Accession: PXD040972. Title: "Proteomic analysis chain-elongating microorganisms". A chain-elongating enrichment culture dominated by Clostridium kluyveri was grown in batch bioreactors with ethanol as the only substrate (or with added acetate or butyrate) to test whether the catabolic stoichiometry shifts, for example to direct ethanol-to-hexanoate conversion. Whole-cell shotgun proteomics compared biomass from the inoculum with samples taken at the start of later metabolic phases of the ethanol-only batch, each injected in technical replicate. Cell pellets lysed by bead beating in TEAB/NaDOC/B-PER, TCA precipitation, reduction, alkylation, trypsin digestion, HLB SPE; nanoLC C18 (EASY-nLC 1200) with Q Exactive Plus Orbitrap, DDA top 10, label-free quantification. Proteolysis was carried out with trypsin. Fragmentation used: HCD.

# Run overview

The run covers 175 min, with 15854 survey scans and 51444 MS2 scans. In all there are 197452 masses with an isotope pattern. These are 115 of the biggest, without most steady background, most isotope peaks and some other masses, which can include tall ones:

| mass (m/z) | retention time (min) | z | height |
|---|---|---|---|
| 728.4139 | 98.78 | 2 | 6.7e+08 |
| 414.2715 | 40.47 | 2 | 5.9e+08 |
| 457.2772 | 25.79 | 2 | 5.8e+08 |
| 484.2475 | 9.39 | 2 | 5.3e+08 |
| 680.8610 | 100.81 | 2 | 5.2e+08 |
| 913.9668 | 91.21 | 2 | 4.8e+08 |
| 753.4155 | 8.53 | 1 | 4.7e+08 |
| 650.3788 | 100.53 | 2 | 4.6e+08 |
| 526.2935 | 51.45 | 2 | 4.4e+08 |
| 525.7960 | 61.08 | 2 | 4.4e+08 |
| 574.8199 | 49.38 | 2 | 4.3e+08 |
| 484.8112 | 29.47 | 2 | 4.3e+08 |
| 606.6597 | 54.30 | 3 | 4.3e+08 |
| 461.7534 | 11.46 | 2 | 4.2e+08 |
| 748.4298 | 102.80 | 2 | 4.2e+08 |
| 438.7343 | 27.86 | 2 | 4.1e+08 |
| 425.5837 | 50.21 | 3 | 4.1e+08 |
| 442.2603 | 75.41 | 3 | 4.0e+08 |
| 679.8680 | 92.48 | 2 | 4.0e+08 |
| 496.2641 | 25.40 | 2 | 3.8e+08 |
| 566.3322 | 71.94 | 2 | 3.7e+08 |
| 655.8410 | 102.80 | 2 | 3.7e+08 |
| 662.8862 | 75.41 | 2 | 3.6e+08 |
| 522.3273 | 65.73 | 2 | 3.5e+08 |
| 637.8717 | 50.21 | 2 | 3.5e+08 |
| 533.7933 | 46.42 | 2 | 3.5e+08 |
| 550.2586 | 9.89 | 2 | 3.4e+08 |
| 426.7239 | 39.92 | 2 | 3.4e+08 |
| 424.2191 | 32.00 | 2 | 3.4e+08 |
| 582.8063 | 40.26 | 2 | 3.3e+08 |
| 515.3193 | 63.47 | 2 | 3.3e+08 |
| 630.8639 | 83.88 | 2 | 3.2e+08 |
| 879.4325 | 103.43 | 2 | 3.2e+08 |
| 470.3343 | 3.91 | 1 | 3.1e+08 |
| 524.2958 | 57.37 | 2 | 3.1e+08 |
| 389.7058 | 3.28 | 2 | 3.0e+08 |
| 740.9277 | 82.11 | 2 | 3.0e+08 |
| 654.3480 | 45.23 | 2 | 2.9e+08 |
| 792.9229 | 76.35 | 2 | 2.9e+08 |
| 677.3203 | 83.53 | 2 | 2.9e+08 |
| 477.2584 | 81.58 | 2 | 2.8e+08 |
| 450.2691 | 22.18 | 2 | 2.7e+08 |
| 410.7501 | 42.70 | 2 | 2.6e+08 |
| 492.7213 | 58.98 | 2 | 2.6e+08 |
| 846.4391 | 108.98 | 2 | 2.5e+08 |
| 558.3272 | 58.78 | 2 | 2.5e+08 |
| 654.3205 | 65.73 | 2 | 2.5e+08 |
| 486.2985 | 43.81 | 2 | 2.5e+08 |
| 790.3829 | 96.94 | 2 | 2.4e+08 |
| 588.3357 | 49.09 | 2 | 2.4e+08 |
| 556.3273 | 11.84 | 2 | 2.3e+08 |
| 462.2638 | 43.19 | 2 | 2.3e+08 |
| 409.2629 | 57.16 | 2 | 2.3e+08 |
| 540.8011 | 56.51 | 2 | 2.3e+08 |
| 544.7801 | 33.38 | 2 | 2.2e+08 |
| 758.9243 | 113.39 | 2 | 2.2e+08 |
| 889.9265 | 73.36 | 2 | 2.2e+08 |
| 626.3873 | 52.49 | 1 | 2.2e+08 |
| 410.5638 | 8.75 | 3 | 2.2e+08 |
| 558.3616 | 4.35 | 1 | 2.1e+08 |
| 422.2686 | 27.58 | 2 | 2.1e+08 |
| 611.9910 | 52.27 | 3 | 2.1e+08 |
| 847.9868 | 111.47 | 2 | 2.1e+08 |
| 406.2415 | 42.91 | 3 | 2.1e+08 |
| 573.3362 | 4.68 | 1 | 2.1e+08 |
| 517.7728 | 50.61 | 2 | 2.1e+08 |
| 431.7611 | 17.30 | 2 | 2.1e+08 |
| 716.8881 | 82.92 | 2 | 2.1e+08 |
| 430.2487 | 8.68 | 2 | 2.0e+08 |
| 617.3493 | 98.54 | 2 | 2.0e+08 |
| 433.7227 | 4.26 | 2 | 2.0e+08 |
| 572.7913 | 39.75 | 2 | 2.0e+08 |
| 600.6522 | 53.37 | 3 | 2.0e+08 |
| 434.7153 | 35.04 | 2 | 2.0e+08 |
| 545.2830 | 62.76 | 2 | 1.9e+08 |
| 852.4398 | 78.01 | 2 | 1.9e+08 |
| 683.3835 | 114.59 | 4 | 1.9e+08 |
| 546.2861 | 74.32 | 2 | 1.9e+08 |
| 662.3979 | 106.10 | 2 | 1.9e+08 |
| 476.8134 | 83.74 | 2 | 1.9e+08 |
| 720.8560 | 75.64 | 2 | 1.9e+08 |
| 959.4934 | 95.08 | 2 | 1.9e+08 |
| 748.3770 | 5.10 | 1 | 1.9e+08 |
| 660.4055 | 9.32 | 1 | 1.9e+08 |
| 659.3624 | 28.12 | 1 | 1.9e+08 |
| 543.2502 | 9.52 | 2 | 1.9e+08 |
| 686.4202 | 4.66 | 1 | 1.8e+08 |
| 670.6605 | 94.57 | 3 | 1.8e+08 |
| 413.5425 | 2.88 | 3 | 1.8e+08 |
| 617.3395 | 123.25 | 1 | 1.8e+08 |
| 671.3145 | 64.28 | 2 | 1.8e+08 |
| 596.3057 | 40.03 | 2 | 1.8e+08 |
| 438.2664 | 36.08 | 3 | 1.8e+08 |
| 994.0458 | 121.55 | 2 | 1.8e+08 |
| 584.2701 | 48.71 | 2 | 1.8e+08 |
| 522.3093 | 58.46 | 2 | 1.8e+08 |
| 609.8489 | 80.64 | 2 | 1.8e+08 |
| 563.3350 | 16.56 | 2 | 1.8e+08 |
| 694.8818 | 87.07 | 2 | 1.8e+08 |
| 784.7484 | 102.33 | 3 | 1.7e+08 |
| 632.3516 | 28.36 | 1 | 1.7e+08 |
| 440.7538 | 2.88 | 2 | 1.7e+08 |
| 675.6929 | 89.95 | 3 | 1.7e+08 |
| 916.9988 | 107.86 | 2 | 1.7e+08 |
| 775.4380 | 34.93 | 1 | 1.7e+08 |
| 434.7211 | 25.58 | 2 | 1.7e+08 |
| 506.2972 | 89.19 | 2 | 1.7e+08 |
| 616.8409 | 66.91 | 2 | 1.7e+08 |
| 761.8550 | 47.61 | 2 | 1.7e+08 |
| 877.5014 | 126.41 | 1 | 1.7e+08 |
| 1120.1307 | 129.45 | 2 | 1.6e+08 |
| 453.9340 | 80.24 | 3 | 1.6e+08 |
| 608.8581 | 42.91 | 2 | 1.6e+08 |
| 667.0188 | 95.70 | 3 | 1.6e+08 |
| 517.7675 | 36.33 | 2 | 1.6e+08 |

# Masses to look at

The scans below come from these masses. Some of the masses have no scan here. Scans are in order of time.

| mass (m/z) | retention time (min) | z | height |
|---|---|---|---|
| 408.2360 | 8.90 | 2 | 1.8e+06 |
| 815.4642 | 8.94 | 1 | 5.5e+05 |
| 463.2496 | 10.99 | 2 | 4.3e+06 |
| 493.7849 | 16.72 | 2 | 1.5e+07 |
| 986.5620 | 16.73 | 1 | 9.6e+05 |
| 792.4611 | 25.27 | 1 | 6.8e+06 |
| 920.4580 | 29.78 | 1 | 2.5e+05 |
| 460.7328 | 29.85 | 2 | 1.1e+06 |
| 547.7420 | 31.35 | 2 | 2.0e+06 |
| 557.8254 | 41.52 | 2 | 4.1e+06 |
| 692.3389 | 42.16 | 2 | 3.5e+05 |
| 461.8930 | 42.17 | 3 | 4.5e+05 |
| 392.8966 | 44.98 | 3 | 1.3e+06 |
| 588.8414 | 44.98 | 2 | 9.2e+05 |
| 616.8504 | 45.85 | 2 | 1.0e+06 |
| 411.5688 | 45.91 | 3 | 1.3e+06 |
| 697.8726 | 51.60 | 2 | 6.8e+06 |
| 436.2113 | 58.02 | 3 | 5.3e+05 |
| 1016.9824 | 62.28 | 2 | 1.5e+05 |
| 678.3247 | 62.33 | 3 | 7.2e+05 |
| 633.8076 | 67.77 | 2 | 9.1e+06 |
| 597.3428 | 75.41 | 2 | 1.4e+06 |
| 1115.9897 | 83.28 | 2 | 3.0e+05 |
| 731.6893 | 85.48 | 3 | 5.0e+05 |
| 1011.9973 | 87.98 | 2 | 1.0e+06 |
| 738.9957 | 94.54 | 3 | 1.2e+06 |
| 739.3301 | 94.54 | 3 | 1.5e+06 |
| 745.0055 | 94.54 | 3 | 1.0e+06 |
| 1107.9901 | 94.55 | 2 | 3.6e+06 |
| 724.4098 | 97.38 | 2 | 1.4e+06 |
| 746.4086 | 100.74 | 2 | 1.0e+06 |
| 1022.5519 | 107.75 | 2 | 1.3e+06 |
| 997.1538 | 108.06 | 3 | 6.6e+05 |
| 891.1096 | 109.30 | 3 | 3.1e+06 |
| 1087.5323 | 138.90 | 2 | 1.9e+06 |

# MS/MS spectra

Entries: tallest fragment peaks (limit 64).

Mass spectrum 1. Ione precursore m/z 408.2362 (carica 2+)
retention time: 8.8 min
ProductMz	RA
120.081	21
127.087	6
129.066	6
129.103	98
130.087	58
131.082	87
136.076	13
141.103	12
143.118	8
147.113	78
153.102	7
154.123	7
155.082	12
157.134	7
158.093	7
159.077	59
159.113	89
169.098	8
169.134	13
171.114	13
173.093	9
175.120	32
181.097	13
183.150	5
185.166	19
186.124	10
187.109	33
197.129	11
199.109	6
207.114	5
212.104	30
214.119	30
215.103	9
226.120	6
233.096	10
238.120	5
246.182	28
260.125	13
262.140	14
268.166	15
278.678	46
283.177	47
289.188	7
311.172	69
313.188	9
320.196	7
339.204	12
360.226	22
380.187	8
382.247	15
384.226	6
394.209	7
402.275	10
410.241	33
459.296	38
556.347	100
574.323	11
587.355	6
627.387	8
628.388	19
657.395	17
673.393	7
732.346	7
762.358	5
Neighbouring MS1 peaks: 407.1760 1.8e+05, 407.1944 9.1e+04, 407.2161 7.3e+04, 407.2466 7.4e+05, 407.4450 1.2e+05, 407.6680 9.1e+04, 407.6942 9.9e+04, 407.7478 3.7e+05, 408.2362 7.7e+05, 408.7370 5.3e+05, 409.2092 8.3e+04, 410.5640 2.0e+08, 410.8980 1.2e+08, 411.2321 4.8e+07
Best hit: SATPGGVVK (good)
Peaks accounted for: {"y1-H2O+": 129.103, "y1-NH3+": 130.087, "a2+": 131.082, "y1+": 147.113, "b2+": 159.077, "internal-PGG": 212.104, "internal-GGV": 214.119, "y2+": 246.182, "b3+": 260.125, "y6++": 278.678, "internal-PGGV": 311.172, "internal-GGVV": 313.188, "y7-H2O++": 320.196, "y4+": 402.275, "internal-PGGVV": 410.241, "y5+": 459.296, "y6+": 556.347, "y7+": 657.395}

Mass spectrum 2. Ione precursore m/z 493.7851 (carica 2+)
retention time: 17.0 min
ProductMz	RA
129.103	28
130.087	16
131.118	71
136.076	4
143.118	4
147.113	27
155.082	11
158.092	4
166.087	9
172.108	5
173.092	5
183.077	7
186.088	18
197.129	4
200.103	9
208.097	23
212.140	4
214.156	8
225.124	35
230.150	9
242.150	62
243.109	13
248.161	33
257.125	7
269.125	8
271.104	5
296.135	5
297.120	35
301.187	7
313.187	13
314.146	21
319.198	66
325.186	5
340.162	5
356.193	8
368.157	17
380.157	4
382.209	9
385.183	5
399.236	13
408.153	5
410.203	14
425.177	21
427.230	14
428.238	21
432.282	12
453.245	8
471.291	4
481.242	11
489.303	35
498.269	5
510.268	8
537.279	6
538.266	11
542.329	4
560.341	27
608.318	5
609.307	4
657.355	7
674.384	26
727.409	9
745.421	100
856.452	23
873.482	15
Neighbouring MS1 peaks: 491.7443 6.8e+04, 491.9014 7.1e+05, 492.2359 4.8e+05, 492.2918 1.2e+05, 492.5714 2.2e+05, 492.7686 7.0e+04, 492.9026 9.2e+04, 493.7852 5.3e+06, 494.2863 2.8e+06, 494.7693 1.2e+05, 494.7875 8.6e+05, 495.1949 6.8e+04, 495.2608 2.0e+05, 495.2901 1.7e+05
Best hit: IQANAGIATK (firm)
Peaks accounted for: {"y1-H2O+": 129.103, "y1-NH3+": 130.087, "y1+": 147.113, "internal-AT-H2O": 155.082, "internal-AN-CO": 158.092, "internal-QA-CO": 172.108, "internal-AT": 173.092, "internal-AN": 186.088, "internal-QA": 200.103, "a2+": 214.156, "b2-NH3+": 225.124, "y2-H2O+": 230.150, "b2+": 242.150, "internal-NAG": 243.109, "y2+": 248.161, "internal-ANA": 257.125, "y3-H2O+": 301.187, "b3+": 313.187, "internal-QAN": 314.146, "y3+": 319.198, "internal-NAGI": 356.193, "internal-QANA": 385.183, "a4+": 399.236, "b4-NH3+": 410.203, "b4+": 427.230, "y9-H2O++": 428.238, "y4+": 432.282, "y5-H2O+": 471.291, "b5-NH3+": 481.242, "y5+": 489.303, "b5+": 498.269, "b6-H2O+": 537.279, "b6-NH3+": 538.266, "y6-H2O+": 542.329, "y6+": 560.341, "y7-NH3+": 657.355, "y7+": 674.384, "y8-H2O+": 727.409, "y8+": 745.421, "y9-NH3+": 856.452, "y9+": 873.482}

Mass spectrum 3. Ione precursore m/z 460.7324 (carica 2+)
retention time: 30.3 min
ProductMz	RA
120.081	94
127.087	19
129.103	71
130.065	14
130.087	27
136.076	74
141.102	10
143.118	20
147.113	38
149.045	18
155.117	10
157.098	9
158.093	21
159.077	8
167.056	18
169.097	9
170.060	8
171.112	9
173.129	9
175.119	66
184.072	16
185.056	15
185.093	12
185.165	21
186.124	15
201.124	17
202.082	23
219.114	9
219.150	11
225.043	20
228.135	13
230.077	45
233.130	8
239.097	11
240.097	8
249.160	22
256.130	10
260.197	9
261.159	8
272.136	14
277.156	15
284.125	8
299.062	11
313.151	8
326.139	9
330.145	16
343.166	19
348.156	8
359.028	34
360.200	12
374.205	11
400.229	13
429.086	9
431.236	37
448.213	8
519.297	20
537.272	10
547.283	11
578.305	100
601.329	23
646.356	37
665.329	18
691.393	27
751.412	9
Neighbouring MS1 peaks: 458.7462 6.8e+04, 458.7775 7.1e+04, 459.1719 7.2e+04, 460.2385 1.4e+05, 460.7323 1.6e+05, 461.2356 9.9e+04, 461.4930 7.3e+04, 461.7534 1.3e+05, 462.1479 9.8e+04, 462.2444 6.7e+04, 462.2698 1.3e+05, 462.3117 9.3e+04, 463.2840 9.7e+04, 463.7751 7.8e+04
Best hit: NDIFAANR (firm)
Peaks accounted for: {"Imm-F": 120.081, "y1-NH3+": 158.093, "y1+": 175.119, "a2+": 202.082, "b2+": 230.077, "y2-NH3+": 272.136, "b3-NH3+": 326.139, "b3+": 343.166, "y3+": 360.200, "y4+": 431.236, "y5+": 578.305, "y6+": 691.393}

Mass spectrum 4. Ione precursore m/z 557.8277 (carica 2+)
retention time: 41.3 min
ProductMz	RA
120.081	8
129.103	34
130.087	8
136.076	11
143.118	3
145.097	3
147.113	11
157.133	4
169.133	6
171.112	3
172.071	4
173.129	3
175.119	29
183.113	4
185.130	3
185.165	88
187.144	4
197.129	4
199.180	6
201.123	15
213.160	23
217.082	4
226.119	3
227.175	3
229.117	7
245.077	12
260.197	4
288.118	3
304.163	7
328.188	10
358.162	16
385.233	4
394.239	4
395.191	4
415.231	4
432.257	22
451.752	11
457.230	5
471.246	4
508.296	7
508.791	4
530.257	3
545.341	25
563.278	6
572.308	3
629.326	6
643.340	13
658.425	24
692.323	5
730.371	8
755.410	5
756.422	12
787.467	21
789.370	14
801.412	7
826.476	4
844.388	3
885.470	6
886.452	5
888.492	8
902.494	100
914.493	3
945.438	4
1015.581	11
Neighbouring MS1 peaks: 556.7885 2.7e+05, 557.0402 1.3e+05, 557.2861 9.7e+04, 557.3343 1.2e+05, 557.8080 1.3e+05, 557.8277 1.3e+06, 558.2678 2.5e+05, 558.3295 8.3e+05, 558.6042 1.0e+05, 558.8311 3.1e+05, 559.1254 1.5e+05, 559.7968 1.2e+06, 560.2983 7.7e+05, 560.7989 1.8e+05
Best hit: VIDELIKER (firm)
Peaks accounted for: {"y1+": 175.119, "a2+": 185.165, "internal-LI-CO": 199.180, "internal-ID-CO": 201.123, "b2+": 213.160, "internal-DE-CO": 217.082, "internal-LI": 227.175, "internal-ID": 229.117, "internal-DE": 245.077, "y2+": 304.163, "b3+": 328.188, "internal-IDE": 358.162, "y6-H2O++": 385.233, "y6++": 394.239, "y3-NH3+": 415.231, "y3+": 432.257, "y7++": 451.752, "b4+": 457.230, "internal-IDEL": 471.246, "y8++": 508.296, "y4+": 545.341, "y5+": 658.425, "y6+": 787.467, "y7-NH3+": 885.470, "y7+": 902.494, "y8+": 1015.581}

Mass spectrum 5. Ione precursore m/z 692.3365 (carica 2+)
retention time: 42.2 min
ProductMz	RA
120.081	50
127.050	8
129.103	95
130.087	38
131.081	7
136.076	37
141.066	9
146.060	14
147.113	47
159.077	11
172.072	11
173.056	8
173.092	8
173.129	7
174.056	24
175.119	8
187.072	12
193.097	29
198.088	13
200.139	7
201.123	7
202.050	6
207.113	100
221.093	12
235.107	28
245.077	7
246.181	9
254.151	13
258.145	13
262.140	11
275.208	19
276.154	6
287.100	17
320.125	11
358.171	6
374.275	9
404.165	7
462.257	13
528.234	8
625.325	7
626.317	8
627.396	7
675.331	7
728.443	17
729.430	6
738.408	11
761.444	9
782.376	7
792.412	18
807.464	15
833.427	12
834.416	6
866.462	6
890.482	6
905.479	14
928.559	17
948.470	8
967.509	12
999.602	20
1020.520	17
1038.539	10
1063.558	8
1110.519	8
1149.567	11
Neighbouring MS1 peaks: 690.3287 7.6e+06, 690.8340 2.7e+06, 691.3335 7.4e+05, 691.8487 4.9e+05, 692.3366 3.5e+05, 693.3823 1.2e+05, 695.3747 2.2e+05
Best hit: SFEDLTSDDVKK (firm)
Peaks accounted for: {"Imm-F": 120.081, "y1-H2O+": 129.103, "y1-NH3+": 130.087, "y1+": 147.113, "a2+": 207.113, "b2+": 235.107, "y2+": 275.208, "y3+": 374.275, "y7+": 792.412, "y9+": 1020.520, "y10+": 1149.567}

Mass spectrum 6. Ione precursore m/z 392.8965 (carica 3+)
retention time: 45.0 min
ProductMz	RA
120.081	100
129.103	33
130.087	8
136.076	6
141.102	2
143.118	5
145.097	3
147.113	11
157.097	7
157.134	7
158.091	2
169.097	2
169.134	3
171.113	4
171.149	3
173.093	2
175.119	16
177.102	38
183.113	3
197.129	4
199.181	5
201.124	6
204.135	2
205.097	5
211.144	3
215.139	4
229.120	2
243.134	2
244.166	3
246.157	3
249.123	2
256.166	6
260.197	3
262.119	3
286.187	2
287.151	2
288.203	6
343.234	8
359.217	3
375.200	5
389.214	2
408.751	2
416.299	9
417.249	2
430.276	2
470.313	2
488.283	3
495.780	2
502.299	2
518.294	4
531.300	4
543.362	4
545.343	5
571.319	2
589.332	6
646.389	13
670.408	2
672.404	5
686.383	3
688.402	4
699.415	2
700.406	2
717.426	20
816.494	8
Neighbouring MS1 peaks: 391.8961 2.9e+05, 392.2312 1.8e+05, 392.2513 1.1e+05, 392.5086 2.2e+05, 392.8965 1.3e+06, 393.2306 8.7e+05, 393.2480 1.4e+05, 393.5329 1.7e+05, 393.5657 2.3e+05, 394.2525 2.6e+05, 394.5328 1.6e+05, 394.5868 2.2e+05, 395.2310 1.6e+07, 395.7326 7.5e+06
Best hit: GFGVVATEIRK (firm)
Peaks accounted for: {"Imm-F": 120.081, "y1-H2O+": 129.103, "y1-NH3+": 130.087, "internal-VA-CO": 143.118, "internal-AT-CO": 145.097, "y1+": 147.113, "internal-GV": 157.097, "internal-VA": 171.113, "internal-AT": 173.093, "a2+": 177.102, "b2+": 205.097, "internal-EI-CO": 215.139, "internal-EI": 243.134, "internal-GVV": 256.166, "b3+": 262.119, "y2-NH3+": 286.187, "y6++": 359.217, "y7++": 408.751, "y3+": 416.299, "y4+": 545.343, "y5+": 646.389, "y6-H2O+": 699.415, "y6-NH3+": 700.406, "y6+": 717.426, "y7+": 816.494}

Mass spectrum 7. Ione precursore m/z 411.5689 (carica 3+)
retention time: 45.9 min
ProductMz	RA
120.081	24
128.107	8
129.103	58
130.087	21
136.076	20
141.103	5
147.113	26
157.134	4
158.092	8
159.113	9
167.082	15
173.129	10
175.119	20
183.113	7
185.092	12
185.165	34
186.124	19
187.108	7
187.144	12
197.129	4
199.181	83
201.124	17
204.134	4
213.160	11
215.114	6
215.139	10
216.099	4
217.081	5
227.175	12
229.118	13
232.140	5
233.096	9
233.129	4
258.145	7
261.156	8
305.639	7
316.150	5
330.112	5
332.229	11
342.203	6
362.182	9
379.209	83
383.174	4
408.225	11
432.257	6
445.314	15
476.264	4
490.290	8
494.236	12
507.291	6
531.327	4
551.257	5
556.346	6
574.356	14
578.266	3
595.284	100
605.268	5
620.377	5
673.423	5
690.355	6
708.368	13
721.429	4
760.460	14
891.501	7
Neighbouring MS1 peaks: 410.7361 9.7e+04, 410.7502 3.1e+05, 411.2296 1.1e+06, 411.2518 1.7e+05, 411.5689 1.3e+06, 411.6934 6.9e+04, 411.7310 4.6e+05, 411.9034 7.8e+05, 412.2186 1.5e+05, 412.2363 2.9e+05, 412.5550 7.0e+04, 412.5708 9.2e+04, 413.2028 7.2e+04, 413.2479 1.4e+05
Best hit: LVEMSVELGKK (firm)
Peaks accounted for: {"y1-H2O+": 129.103, "y1-NH3+": 130.087, "y1+": 147.113, "a2+": 185.165, "b2+": 213.160, "y3+": 332.229, "b3+": 342.203, "y4+": 445.314, "y5-H2O+": 556.346, "y5+": 574.356, "y6+": 673.423, "y7+": 760.460, "y8+": 891.501}

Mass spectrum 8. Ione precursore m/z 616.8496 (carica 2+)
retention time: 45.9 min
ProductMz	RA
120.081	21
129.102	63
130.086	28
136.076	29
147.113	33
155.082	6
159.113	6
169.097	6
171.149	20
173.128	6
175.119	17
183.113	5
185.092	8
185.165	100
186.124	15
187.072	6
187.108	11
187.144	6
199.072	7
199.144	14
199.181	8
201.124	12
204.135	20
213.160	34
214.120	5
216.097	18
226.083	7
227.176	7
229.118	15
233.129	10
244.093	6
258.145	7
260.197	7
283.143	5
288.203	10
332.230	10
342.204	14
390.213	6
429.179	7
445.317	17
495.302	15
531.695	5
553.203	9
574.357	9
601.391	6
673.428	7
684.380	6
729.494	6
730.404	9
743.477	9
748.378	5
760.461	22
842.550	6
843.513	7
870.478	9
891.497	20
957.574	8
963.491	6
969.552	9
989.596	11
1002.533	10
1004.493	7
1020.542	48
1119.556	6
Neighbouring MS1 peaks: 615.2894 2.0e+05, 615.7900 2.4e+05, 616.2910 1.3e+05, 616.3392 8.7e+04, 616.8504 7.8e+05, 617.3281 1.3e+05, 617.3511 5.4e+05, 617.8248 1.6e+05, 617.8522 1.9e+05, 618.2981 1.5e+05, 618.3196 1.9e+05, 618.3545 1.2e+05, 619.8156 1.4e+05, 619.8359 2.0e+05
Same neutral mass as scan 7, in a different charge state and at about the same time. Recurring here: that scan's b3+, y1+, y3+, y4+, y5+, y6+, y7+ and y8+.
Best hit: LVEMSVELGKK (good)
Peaks accounted for: {"y1-H2O+": 129.102, "y1-NH3+": 130.086, "y1+": 147.113, "a2+": 185.165, "b2+": 213.160, "y3+": 332.230, "b3+": 342.204, "y4+": 445.317, "y5+": 574.357, "y6+": 673.428, "y7+": 760.461, "y8+": 891.497, "y9-H2O+": 1002.533, "y9+": 1020.542}

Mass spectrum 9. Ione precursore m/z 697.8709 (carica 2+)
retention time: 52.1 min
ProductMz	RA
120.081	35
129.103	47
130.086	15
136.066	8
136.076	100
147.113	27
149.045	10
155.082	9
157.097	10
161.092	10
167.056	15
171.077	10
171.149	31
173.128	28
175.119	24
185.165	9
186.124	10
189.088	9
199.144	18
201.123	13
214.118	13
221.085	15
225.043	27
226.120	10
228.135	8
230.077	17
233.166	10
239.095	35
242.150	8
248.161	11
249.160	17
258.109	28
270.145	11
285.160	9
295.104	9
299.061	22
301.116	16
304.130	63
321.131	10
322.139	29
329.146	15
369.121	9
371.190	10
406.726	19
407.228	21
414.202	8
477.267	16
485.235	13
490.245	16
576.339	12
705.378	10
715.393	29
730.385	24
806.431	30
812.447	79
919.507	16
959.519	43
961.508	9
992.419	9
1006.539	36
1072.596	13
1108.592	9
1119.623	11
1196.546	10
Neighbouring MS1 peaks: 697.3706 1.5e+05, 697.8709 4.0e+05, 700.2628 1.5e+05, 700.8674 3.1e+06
Best hit: GTYIFPPKPSMR at M+1 (firm)
Peaks accounted for: {"Imm-F": 120.081, "Imm-Y": 136.076, "y1+": 175.119, "b3-H2O+": 304.130, "b3+": 322.139, "y7++": 406.726, "y7++ iso1": 407.228, "y4+": 490.245, "y6+": 715.393, "y7+": 812.447, "y8+": 959.519, "y9+": 1072.596}

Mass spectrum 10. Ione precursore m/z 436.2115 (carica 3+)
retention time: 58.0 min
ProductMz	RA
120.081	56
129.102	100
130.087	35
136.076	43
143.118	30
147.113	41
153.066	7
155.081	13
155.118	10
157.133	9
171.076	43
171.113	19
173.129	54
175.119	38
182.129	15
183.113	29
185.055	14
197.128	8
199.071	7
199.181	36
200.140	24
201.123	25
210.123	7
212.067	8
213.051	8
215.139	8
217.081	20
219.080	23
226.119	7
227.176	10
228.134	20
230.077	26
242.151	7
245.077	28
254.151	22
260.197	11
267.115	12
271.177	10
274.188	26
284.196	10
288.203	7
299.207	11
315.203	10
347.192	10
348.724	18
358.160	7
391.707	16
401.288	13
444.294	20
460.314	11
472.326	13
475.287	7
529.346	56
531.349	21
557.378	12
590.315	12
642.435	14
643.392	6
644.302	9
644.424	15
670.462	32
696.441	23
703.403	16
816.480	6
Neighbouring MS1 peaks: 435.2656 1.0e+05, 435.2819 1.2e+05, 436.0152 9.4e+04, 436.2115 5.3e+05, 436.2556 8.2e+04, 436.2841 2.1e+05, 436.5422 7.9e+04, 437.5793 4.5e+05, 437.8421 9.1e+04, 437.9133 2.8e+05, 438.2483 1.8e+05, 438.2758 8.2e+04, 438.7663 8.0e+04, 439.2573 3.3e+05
Best hit: DMDEILDKAEK (good)
Peaks accounted for: {"y1-H2O+": 129.102, "y1-NH3+": 130.087, "y1+": 147.113, "a2+": 219.080, "y3+": 347.192, "y4+": 475.287, "y5+": 590.315, "y6+": 703.403, "y7+": 816.480}

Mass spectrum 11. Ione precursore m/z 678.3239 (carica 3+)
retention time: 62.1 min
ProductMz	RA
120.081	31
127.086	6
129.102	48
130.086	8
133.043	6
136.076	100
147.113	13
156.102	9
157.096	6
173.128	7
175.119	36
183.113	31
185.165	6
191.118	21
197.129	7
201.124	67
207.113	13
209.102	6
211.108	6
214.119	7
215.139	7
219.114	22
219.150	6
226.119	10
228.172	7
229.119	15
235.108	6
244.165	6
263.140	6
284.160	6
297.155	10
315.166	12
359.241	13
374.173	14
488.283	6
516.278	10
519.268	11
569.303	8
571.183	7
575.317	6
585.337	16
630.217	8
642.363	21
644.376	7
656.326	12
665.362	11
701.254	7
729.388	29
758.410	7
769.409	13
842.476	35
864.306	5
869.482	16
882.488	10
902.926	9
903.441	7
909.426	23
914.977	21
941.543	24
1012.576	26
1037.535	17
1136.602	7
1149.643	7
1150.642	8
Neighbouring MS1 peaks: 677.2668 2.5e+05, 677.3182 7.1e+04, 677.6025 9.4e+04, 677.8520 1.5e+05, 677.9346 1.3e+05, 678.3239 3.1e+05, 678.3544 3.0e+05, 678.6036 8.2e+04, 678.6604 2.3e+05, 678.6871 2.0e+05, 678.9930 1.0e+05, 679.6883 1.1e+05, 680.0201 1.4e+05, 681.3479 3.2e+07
Best hit: EVYAC[Carbamidomethyl]C[Carbamidomethyl]THAVLSGPAIER (firm)
Peaks accounted for: {"Imm-C(cam)": 133.043, "Imm-Y": 136.076, "y1+": 175.119, "a2+": 201.124, "internal-YA-CO": 207.113, "internal-HA": 209.102, "b2-H2O+": 211.108, "internal-GPA": 226.119, "b2+": 229.119, "internal-YA": 235.108, "internal-VY": 263.140, "b3-H2O+": 374.173, "y4+": 488.283, "y11++": 575.317, "y5+": 585.337, "y6+": 642.363, "y7+": 729.388, "y8+": 842.476, "y16++": 902.926, "y9+": 941.543, "y10+": 1012.576, "y11+": 1149.643, "y11+ iso1": 1150.642}

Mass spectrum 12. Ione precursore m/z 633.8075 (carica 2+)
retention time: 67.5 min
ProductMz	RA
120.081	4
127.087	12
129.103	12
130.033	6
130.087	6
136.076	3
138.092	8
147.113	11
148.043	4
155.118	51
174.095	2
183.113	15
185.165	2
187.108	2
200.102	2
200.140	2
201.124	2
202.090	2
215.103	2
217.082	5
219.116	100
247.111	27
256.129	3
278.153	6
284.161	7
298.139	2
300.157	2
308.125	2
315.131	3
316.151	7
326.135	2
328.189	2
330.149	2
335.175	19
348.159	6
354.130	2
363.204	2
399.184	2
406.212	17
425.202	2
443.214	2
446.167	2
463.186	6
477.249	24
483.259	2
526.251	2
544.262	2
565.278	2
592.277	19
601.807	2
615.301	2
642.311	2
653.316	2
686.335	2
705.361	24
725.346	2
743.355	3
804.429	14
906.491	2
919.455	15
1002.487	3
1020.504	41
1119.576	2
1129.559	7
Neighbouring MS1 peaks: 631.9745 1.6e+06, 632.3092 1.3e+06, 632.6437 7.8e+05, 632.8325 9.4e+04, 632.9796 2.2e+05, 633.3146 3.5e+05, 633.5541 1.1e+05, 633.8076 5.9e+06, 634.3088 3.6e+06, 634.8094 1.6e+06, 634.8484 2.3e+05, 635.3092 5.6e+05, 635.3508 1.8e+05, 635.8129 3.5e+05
Best hit: M[Oxidation]VDSLEAMLNK (tentative)
Peaks accounted for: {"y1-H2O+": 129.103, "y1-NH3+": 130.087, "y1+": 147.113, "b2-CH4SO+": 183.113, "a2+": 219.116, "b2+": 247.111, "b3-CH4SO+": 298.139, "internal-DSL": 316.151, "prec-CH4SO++": 601.807, "y6+": 705.361, "y9-H2O+": 1002.487, "y9+": 1020.504, "y10+": 1119.576}

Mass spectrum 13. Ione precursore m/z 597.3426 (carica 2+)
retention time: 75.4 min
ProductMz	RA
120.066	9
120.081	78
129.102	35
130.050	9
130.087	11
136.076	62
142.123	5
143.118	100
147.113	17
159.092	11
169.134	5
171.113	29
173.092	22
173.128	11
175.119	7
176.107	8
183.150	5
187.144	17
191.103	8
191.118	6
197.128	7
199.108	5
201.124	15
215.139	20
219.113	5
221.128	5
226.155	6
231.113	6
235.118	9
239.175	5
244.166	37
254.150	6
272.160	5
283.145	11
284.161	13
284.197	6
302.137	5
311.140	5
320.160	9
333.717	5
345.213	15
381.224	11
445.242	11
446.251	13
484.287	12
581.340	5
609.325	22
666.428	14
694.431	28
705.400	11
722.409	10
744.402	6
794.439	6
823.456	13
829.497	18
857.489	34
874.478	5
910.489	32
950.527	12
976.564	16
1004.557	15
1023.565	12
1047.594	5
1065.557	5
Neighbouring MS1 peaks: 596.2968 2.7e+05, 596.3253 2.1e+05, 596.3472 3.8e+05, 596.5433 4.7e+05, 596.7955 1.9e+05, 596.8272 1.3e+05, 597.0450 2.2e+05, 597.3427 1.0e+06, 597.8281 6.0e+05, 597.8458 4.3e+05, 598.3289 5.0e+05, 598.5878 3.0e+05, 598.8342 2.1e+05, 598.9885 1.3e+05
Best hit: GILSTIYTTPK (firm)
Peaks accounted for: {"y1-H2O+": 129.102, "y1-NH3+": 130.087, "Imm-Y": 136.076, "a2+": 143.118, "y1+": 147.113, "b2+": 171.113, "y2-H2O+": 226.155, "y2+": 244.166, "b3+": 284.197, "y3+": 345.213, "y5+": 609.325, "y6+": 722.409, "y7+": 823.456, "y8+": 910.489, "b9+": 950.527, "y9+": 1023.565}

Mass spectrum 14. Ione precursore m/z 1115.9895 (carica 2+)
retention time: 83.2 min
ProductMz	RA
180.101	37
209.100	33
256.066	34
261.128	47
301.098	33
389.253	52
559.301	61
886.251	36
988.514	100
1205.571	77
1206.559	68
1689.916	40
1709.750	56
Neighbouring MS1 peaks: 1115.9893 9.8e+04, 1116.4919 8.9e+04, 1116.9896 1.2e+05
Best hit: LM[Oxidation]NFGMGC[Carbamidomethyl]VGC[Carbamidomethyl]PSAQSETLR (good)
Peaks accounted for: {"b2+": 261.128, "y3+": 389.253, "y9+": 988.514, "y11+": 1205.571, "y16+": 1709.750}

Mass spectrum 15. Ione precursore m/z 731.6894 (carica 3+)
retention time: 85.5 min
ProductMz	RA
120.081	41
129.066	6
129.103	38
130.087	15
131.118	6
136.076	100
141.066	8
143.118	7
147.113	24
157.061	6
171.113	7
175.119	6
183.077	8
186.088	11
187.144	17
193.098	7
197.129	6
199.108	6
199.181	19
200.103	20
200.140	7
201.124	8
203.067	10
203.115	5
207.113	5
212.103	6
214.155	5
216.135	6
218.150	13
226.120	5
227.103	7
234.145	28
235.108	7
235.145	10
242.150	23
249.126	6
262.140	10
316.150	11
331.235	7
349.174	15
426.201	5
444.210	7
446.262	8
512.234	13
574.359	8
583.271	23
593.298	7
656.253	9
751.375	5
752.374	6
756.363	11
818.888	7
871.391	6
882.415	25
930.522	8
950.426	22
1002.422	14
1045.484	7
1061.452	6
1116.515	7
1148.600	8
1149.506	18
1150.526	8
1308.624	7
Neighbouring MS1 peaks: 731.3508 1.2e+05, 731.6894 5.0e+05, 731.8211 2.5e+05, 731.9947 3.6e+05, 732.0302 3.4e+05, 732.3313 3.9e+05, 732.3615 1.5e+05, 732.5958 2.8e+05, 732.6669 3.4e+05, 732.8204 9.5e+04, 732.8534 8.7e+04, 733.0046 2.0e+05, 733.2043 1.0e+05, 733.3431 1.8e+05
Best hit: SDIQIAQEC[Carbamidomethyl]SMENIKDIAK (firm)
Peaks accounted for: {"y1-H2O+": 129.103, "y1-NH3+": 130.087, "y1+": 147.113, "y2-H2O+": 200.140, "y2-NH3+": 201.124, "b2+": 203.067, "y2+": 218.150, "b3+": 316.150, "y3+": 331.235, "b4-H2O+": 426.201, "b4+": 444.210, "y4+": 446.262, "y5+": 574.359, "y14++": 818.888, "y8+": 930.522, "y10+": 1148.600, "y11+": 1308.624}
Likely interfering peptide: IIGDHTNMYAQGYFAYDSK, charge 3, m/z 732.00; its peaks: y2+ 234.145, y3+ 349.174, y4+ 512.234, y5+ 583.271, b7+ 751.375, b8+ 882.415, y8+ 950.426, b9+ 1045.484, b10+ 1116.515

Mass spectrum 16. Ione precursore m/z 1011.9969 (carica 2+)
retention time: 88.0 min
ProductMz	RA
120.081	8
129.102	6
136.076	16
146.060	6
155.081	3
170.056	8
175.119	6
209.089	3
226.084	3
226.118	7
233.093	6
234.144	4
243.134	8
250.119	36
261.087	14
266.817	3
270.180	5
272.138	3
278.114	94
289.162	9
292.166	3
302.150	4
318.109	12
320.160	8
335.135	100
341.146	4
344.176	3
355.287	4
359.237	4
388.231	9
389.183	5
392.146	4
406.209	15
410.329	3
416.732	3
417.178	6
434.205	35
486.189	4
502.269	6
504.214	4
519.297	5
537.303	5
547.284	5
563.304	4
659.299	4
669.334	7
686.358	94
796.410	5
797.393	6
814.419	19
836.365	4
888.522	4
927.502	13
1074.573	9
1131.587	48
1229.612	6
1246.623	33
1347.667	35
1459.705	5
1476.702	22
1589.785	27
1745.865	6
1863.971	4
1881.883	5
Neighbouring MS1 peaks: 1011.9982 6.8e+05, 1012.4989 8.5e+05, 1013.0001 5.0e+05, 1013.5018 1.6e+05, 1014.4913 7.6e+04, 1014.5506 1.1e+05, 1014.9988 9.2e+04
Best hit: NYGVIETNGFIQPSNVDR (good)
Peaks accounted for: {"Imm-F": 120.081, "Imm-Y": 136.076, "y1+": 175.119, "internal-QP": 226.118, "internal-IE": 243.134, "a2+": 250.119, "b2-NH3+": 261.087, "internal-GVI": 270.180, "y2-H2O+": 272.138, "b2+": 278.114, "b3-NH3+": 318.109, "internal-YGV": 320.160, "b3+": 335.135, "a4+": 406.209, "b4-NH3+": 417.178, "b4+": 434.205, "b5+": 547.284, "b6-NH3+": 659.299, "y6-H2O+": 669.334, "y7-H2O+": 797.393, "y11-NH3+": 1229.612, "y11+": 1246.623, "y12+": 1347.667, "y13-NH3+": 1459.705, "y13+": 1476.702, "y14+": 1589.785, "y16+": 1745.865}

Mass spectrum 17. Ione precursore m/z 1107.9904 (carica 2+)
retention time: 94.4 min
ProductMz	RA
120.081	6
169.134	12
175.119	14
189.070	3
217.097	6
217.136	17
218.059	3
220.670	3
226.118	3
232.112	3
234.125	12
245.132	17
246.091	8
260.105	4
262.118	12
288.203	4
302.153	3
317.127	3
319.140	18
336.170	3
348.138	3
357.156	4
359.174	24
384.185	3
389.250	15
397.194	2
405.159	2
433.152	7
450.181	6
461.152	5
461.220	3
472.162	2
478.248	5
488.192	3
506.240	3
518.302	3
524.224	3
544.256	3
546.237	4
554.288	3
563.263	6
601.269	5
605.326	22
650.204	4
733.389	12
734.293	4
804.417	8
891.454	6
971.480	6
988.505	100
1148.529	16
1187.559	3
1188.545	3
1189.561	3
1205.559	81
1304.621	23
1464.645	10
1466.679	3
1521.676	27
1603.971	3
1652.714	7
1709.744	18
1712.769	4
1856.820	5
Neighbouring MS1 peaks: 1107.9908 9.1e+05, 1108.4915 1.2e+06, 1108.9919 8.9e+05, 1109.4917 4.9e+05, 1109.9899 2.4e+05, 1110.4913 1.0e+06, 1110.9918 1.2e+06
Relative to scan 14, this peptide measures about 16.00 Da lighter. Recurring here: that scan's y3+, y9+, y11+ and y16+. Shifted by that mass: that scan's b2+ to 245.132.
Best hit: LMNFGMGC[Carbamidomethyl]VGC[Carbamidomethyl]PSAQSETLR (firm)
Peaks accounted for: {"Imm-F": 120.081, "y1+": 175.119, "internal-GM": 189.070, "a2+": 217.136, "internal-GC[Carbamidomethyl]": 218.059, "internal-C[Carbamidomethyl]V-CO": 232.112, "internal-NF-CO": 234.125, "b2+": 245.132, "internal-MN": 246.091, "internal-C[Carbamidomethyl]V": 260.105, "internal-NF": 262.118, "y2+": 288.203, "internal-GC[Carbamidomethyl]V": 317.127, "internal-NFG": 319.140, "b3+": 359.174, "internal-PSAQ": 384.185, "y3+": 389.250, "internal-MNFG": 450.181, "a4+": 478.248, "b4+": 506.240, "y4+": 518.302, "b5-NH3+": 546.237, "b5+": 563.263, "y5+": 605.326, "y6+": 733.389, "b7-NH3+": 734.293, "y7+": 804.417, "y8+": 891.454, "y9-NH3+": 971.480, "y9+": 988.505, "y10+": 1148.529, "y11-H2O+": 1187.559, "y11-NH3+": 1188.545, "y11+": 1205.559, "y12+": 1304.621, "y13+": 1464.645, "y14+": 1521.676, "y15+": 1652.714, "y16+": 1709.744, "y17+": 1856.820}

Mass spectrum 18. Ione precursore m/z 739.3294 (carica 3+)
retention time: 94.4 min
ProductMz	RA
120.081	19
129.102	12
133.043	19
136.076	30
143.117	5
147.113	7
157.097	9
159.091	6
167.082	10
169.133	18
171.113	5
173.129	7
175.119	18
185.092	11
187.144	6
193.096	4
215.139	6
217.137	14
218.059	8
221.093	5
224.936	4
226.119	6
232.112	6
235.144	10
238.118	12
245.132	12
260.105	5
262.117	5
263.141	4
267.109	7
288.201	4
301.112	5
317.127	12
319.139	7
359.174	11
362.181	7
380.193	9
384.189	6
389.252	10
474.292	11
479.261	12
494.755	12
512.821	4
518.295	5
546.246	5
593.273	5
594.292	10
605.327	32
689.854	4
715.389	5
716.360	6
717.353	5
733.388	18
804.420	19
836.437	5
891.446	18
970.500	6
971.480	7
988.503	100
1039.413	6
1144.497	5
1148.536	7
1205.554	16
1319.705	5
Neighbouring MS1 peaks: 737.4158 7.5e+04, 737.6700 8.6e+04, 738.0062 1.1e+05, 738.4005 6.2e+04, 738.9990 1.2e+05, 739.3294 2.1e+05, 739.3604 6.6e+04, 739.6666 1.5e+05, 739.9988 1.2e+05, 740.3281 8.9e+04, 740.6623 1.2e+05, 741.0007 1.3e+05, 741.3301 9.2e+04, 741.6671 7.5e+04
Best hit: LMNFGMGC[Carbamidomethyl]VGC[Carbamidomethyl]PSAQSETLR at M+1 (firm)
Peaks accounted for: {"Imm-F": 120.081, "internal-VG-CO": 129.102, "Imm-C(cam)": 133.043, "internal-VG": 157.097, "internal-PS-H2O": 167.082, "y1+": 175.119, "internal-PS": 185.092, "internal-TL-CO": 187.144, "internal-TL": 215.139, "a2+": 217.137, "internal-GC[Carbamidomethyl]": 218.059, "internal-C[Carbamidomethyl]V-CO": 232.112, "b2+": 245.132, "internal-C[Carbamidomethyl]V": 260.105, "internal-NF": 262.117, "y2+": 288.201, "internal-GC[Carbamidomethyl]V": 317.127, "internal-NFG": 319.139, "b3+": 359.174, "internal-PSAQ": 384.189, "y3+": 389.252, "y9++": 494.755, "y4+": 518.295, "y5+": 605.327, "y6-NH3+": 716.360, "y6+": 733.388, "y7+": 804.420, "y8+": 891.446, "y9-H2O+": 970.500, "y9-NH3+": 971.480, "y9+": 988.503, "y10+": 1148.536, "y11+": 1205.554}

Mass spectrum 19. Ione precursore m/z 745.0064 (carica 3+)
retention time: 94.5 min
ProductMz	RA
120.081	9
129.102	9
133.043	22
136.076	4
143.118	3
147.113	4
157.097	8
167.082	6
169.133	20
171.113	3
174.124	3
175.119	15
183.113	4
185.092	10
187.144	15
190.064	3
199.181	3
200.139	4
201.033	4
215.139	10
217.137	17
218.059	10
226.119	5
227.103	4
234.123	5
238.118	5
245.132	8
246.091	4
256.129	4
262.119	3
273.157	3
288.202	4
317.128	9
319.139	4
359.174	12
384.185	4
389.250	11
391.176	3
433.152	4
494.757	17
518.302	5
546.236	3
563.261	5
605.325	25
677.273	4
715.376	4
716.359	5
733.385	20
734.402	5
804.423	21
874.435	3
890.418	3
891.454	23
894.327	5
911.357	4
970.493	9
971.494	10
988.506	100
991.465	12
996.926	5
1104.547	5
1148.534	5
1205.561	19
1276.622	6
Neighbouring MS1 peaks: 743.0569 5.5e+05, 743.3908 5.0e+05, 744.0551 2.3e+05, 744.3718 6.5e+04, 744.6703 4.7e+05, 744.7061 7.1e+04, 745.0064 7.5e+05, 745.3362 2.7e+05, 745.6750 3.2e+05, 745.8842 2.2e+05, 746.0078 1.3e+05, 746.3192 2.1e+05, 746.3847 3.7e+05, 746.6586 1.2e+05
Best hit: LMNFGM[Oxidation]GC[Carbamidomethyl]VGC[Carbamidomethyl]PSAQSETLR at M+2 (good)
Peaks accounted for: {"Imm-F": 120.081, "internal-VG-CO": 129.102, "Imm-C(cam)": 133.043, "internal-VG": 157.097, "internal-PS-H2O": 167.082, "y1+": 175.119, "internal-PS": 185.092, "internal-TL-CO": 187.144, "internal-GC[Carbamidomethyl]-CO": 190.064, "internal-TL": 215.139, "a2+": 217.137, "internal-GC[Carbamidomethyl]": 218.059, "internal-NF-CO": 234.123, "internal-PSA-H2O": 238.118, "b2+": 245.132, "internal-MN": 246.091, "internal-PSA": 256.129, "internal-NF": 262.119, "y2+": 288.202, "internal-GC[Carbamidomethyl]V": 317.128, "internal-NFG": 319.139, "b3+": 359.174, "internal-PSAQ": 384.185, "y3+": 389.250, "y9++": 494.757, "b5-NH3+": 546.236, "b5+": 563.261, "y5+": 605.325, "y6-H2O+": 715.376, "y6-NH3+": 716.359, "y6+": 733.385, "y7+": 804.423, "y8-NH3+": 874.435, "y8+": 891.454, "y9-H2O+": 970.493, "y9-H2O+ iso1": 971.494, "y9+": 988.506, "y10+": 1148.534, "y11+": 1205.561}

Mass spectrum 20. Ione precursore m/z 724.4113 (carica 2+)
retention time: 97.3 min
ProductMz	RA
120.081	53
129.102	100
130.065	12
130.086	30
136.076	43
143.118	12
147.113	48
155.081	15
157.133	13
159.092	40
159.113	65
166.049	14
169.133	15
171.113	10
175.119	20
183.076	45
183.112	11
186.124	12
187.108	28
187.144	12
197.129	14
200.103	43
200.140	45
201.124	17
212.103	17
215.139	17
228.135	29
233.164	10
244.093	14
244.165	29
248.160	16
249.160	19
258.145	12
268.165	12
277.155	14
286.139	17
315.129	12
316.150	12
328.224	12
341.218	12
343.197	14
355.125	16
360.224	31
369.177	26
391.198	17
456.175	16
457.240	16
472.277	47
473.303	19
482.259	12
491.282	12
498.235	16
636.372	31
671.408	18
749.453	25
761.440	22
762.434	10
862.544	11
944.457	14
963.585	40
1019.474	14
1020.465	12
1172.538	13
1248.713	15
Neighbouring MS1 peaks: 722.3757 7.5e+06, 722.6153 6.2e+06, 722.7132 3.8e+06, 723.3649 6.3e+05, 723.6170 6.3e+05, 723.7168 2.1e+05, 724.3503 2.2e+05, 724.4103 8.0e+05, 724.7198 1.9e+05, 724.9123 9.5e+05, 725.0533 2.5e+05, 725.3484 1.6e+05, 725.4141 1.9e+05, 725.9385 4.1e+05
Best hit: AQDGITIIYLNVK (firm)
Peaks accounted for: {"y1-H2O+": 129.102, "y1-NH3+": 130.086, "Imm-Y": 136.076, "y1+": 147.113, "b2-NH3+": 183.076, "b2+": 200.103, "internal-DGI": 286.139, "b3+": 315.129, "internal-ITI": 328.224, "y3-NH3+": 343.197, "b4-NH3+": 355.125, "y3+": 360.224, "internal-YLN": 391.198, "y4+": 473.303, "y5+": 636.372, "y6+": 749.453, "y7+": 862.544, "y8+": 963.585, "y11+": 1248.713}

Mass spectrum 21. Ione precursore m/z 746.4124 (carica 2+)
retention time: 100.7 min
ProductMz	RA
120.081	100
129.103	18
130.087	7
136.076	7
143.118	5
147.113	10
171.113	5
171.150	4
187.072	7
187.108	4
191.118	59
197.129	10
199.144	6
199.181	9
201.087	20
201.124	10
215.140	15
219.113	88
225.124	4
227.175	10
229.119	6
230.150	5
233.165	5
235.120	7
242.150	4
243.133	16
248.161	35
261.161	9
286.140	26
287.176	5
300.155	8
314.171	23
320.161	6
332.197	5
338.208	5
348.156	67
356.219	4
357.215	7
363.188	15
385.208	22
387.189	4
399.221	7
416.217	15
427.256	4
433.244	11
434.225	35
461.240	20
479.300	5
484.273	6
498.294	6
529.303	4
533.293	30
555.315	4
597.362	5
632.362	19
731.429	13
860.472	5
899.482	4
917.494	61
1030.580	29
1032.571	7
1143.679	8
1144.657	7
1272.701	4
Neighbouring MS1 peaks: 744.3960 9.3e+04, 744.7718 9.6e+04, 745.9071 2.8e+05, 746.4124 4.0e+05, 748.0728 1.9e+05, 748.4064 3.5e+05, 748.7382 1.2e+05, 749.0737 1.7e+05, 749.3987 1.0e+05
Best hit: FAELLGEVVVADTK at M+1 (firm)
Peaks accounted for: {"Imm-F": 120.081, "y1-H2O+": 129.103, "y1-NH3+": 130.087, "internal-LG-CO": 143.118, "y1+": 147.113, "internal-LG": 171.113, "internal-VV-CO": 171.150, "internal-GE": 187.072, "a2+": 191.118, "internal-VV": 199.144, "internal-LL-CO": 199.181, "internal-AE": 201.087, "internal-EV-CO": 201.124, "internal-EL-CO": 215.140, "b2+": 219.113, "internal-EL-H2O": 225.124, "internal-LL": 227.175, "internal-EV": 229.119, "y2-H2O+": 230.150, "internal-EL": 243.133, "y2+": 248.161, "internal-GEV": 286.140, "internal-LGE": 300.155, "internal-AEL": 314.171, "a3+": 320.161, "internal-ELL-H2O": 338.208, "b3+": 348.156, "internal-ELL": 356.219, "y7-H2O++": 357.215, "y3+": 363.188, "internal-GEVV": 385.208, "internal-VADT": 387.189, "y4-H2O+": 416.217, "internal-AELL": 427.256, "a4+": 433.244, "y4+": 434.225, "b4+": 461.240, "y5+": 533.293, "y6+": 632.362, "y7+": 731.429, "y8+": 860.472, "y9-H2O+": 899.482, "y9+": 917.494, "y10+": 1030.580, "y12+": 1272.701}

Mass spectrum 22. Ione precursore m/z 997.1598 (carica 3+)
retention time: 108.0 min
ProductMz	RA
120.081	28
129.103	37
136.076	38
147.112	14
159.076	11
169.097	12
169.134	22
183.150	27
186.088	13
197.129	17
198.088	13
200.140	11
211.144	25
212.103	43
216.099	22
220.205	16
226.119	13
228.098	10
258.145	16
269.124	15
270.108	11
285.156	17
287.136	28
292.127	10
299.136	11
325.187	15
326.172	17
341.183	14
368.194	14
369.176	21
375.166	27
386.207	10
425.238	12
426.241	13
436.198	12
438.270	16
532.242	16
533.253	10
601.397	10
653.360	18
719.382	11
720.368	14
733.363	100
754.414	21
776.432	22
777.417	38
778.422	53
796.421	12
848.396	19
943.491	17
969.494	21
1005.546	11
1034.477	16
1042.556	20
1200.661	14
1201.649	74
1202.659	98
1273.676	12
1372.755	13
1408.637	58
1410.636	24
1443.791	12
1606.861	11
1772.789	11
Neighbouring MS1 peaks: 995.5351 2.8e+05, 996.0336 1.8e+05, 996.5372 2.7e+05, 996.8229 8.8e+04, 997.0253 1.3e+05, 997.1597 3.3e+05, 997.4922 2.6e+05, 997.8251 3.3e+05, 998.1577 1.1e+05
Best hit: SGAPGGLLTSQPVSASAVPNYWDPTVTC[Carbamidomethyl]R at M+1 (good)
Peaks accounted for: {"Imm-Y": 136.076, "b3-H2O+": 198.088, "internal-PGG": 212.103, "b3+": 216.099, "internal-GAP": 226.119, "internal-VSA": 258.145, "internal-QPV": 325.187, "internal-PNY": 375.166, "y3+": 436.198, "internal-PGGLL": 438.270, "b8+": 653.360, "y6+": 733.363, "b9+": 754.414, "y7+": 848.396, "b11+": 969.494, "y8+": 1034.477, "y11+": 1408.637}

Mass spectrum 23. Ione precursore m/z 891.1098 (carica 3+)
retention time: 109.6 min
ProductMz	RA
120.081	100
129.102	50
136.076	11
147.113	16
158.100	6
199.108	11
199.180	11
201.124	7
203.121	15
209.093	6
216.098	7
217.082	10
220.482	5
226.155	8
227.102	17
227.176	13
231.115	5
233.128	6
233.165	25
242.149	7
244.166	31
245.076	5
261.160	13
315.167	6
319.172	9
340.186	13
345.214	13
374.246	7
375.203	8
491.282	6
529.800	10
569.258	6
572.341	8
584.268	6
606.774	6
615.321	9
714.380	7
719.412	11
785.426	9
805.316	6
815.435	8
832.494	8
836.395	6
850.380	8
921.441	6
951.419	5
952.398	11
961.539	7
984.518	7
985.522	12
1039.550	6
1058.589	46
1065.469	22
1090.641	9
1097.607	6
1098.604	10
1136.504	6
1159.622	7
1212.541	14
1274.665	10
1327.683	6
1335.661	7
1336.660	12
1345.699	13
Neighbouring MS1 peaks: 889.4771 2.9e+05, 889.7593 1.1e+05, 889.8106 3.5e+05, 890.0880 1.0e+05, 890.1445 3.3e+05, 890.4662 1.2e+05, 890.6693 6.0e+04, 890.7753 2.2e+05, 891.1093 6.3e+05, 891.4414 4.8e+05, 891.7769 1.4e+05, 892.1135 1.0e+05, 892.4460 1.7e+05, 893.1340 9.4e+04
Best hit: FIKGEC[Carbamidomethyl]DTNFIADTPELFNITPK at M+1 (firm)
Peaks accounted for: {"Imm-F": 120.081, "y1-H2O+": 129.102, "y1+": 147.113, "internal-TP": 199.108, "internal-PE-H2O": 209.093, "internal-TN": 216.098, "internal-DT": 217.082, "y2-H2O+": 226.155, "internal-PE": 227.102, "a2+": 233.165, "y2+": 244.166, "b2+": 261.160, "internal-KGE": 315.167, "internal-PEL": 340.186, "y3+": 345.214, "internal-NFI": 375.203, "y9++": 529.800, "y5+": 572.341, "b10++": 606.774, "internal-PELFNI": 714.380, "y6+": 719.412, "y7+": 832.494, "b7+": 850.380, "b8+": 951.419, "y8+": 961.539, "y9+": 1058.589, "b9+": 1065.469, "b10+": 1212.541, "y11+": 1274.665, "y12-H2O+": 1327.683, "prec++": 1335.661, "y12+": 1345.699}

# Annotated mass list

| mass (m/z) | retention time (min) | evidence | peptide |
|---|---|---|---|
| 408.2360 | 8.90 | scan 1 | SATPGGVVK |
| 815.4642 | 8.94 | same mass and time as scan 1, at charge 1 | SATPGGVVK |
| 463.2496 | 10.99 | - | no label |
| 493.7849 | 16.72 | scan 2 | IQANAGIATK |
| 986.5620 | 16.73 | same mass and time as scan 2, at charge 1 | IQANAGIATK |
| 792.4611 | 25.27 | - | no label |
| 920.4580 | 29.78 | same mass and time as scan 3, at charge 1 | NDIFAANR |
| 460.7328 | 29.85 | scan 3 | NDIFAANR |
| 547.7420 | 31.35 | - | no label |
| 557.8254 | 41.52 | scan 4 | VIDELIKER |
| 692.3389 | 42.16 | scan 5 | SFEDLTSDDVKK |
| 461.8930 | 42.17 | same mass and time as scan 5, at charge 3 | SFEDLTSDDVKK |
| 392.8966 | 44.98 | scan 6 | GFGVVATEIRK |
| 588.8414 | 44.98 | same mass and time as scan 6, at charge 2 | GFGVVATEIRK |
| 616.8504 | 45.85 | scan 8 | LVEMSVELGKK |
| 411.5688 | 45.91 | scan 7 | LVEMSVELGKK |
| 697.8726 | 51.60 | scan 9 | GTYIFPPKPSMR at M+1 |
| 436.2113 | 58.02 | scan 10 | DMDEILDKAEK |
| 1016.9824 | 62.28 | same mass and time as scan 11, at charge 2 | EVYAC[Carbamidomethyl]C[Carbamidomethyl]THAVLSGPAIER |
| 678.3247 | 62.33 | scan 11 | EVYAC[Carbamidomethyl]C[Carbamidomethyl]THAVLSGPAIER |
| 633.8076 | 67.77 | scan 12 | M[Oxidation]VDSLEAMLNK (uncertain) |
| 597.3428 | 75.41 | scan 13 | GILSTIYTTPK |
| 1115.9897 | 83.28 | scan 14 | LM[Oxidation]NFGMGC[Carbamidomethyl]VGC[Carbamidomethyl]PSAQSETLR |
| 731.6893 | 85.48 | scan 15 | SDIQIAQEC[Carbamidomethyl]SMENIKDIAK |
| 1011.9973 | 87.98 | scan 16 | NYGVIETNGFIQPSNVDR |
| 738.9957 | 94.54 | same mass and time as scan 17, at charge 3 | LMNFGMGC[Carbamidomethyl]VGC[Carbamidomethyl]PSAQSETLR |
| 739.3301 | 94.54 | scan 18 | LMNFGMGC[Carbamidomethyl]VGC[Carbamidomethyl]PSAQSETLR at M+1 |
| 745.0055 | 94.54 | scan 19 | LMNFGM[Oxidation]GC[Carbamidomethyl]VGC[Carbamidomethyl]PSAQSETLR at M+2 |
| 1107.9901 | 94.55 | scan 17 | LMNFGMGC[Carbamidomethyl]VGC[Carbamidomethyl]PSAQSETLR |
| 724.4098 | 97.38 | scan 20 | AQDGITIIYLNVK |
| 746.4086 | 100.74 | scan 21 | FAELLGEVVVADTK at M+1 |
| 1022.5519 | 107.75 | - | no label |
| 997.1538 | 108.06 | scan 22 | SGAPGGLLTSQPVSASAVPNYWDPTVTC[Carbamidomethyl]R at M+1 |
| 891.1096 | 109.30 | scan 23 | FIKGEC[Carbamidomethyl]DTNFIADTPELFNITPK at M+1 |
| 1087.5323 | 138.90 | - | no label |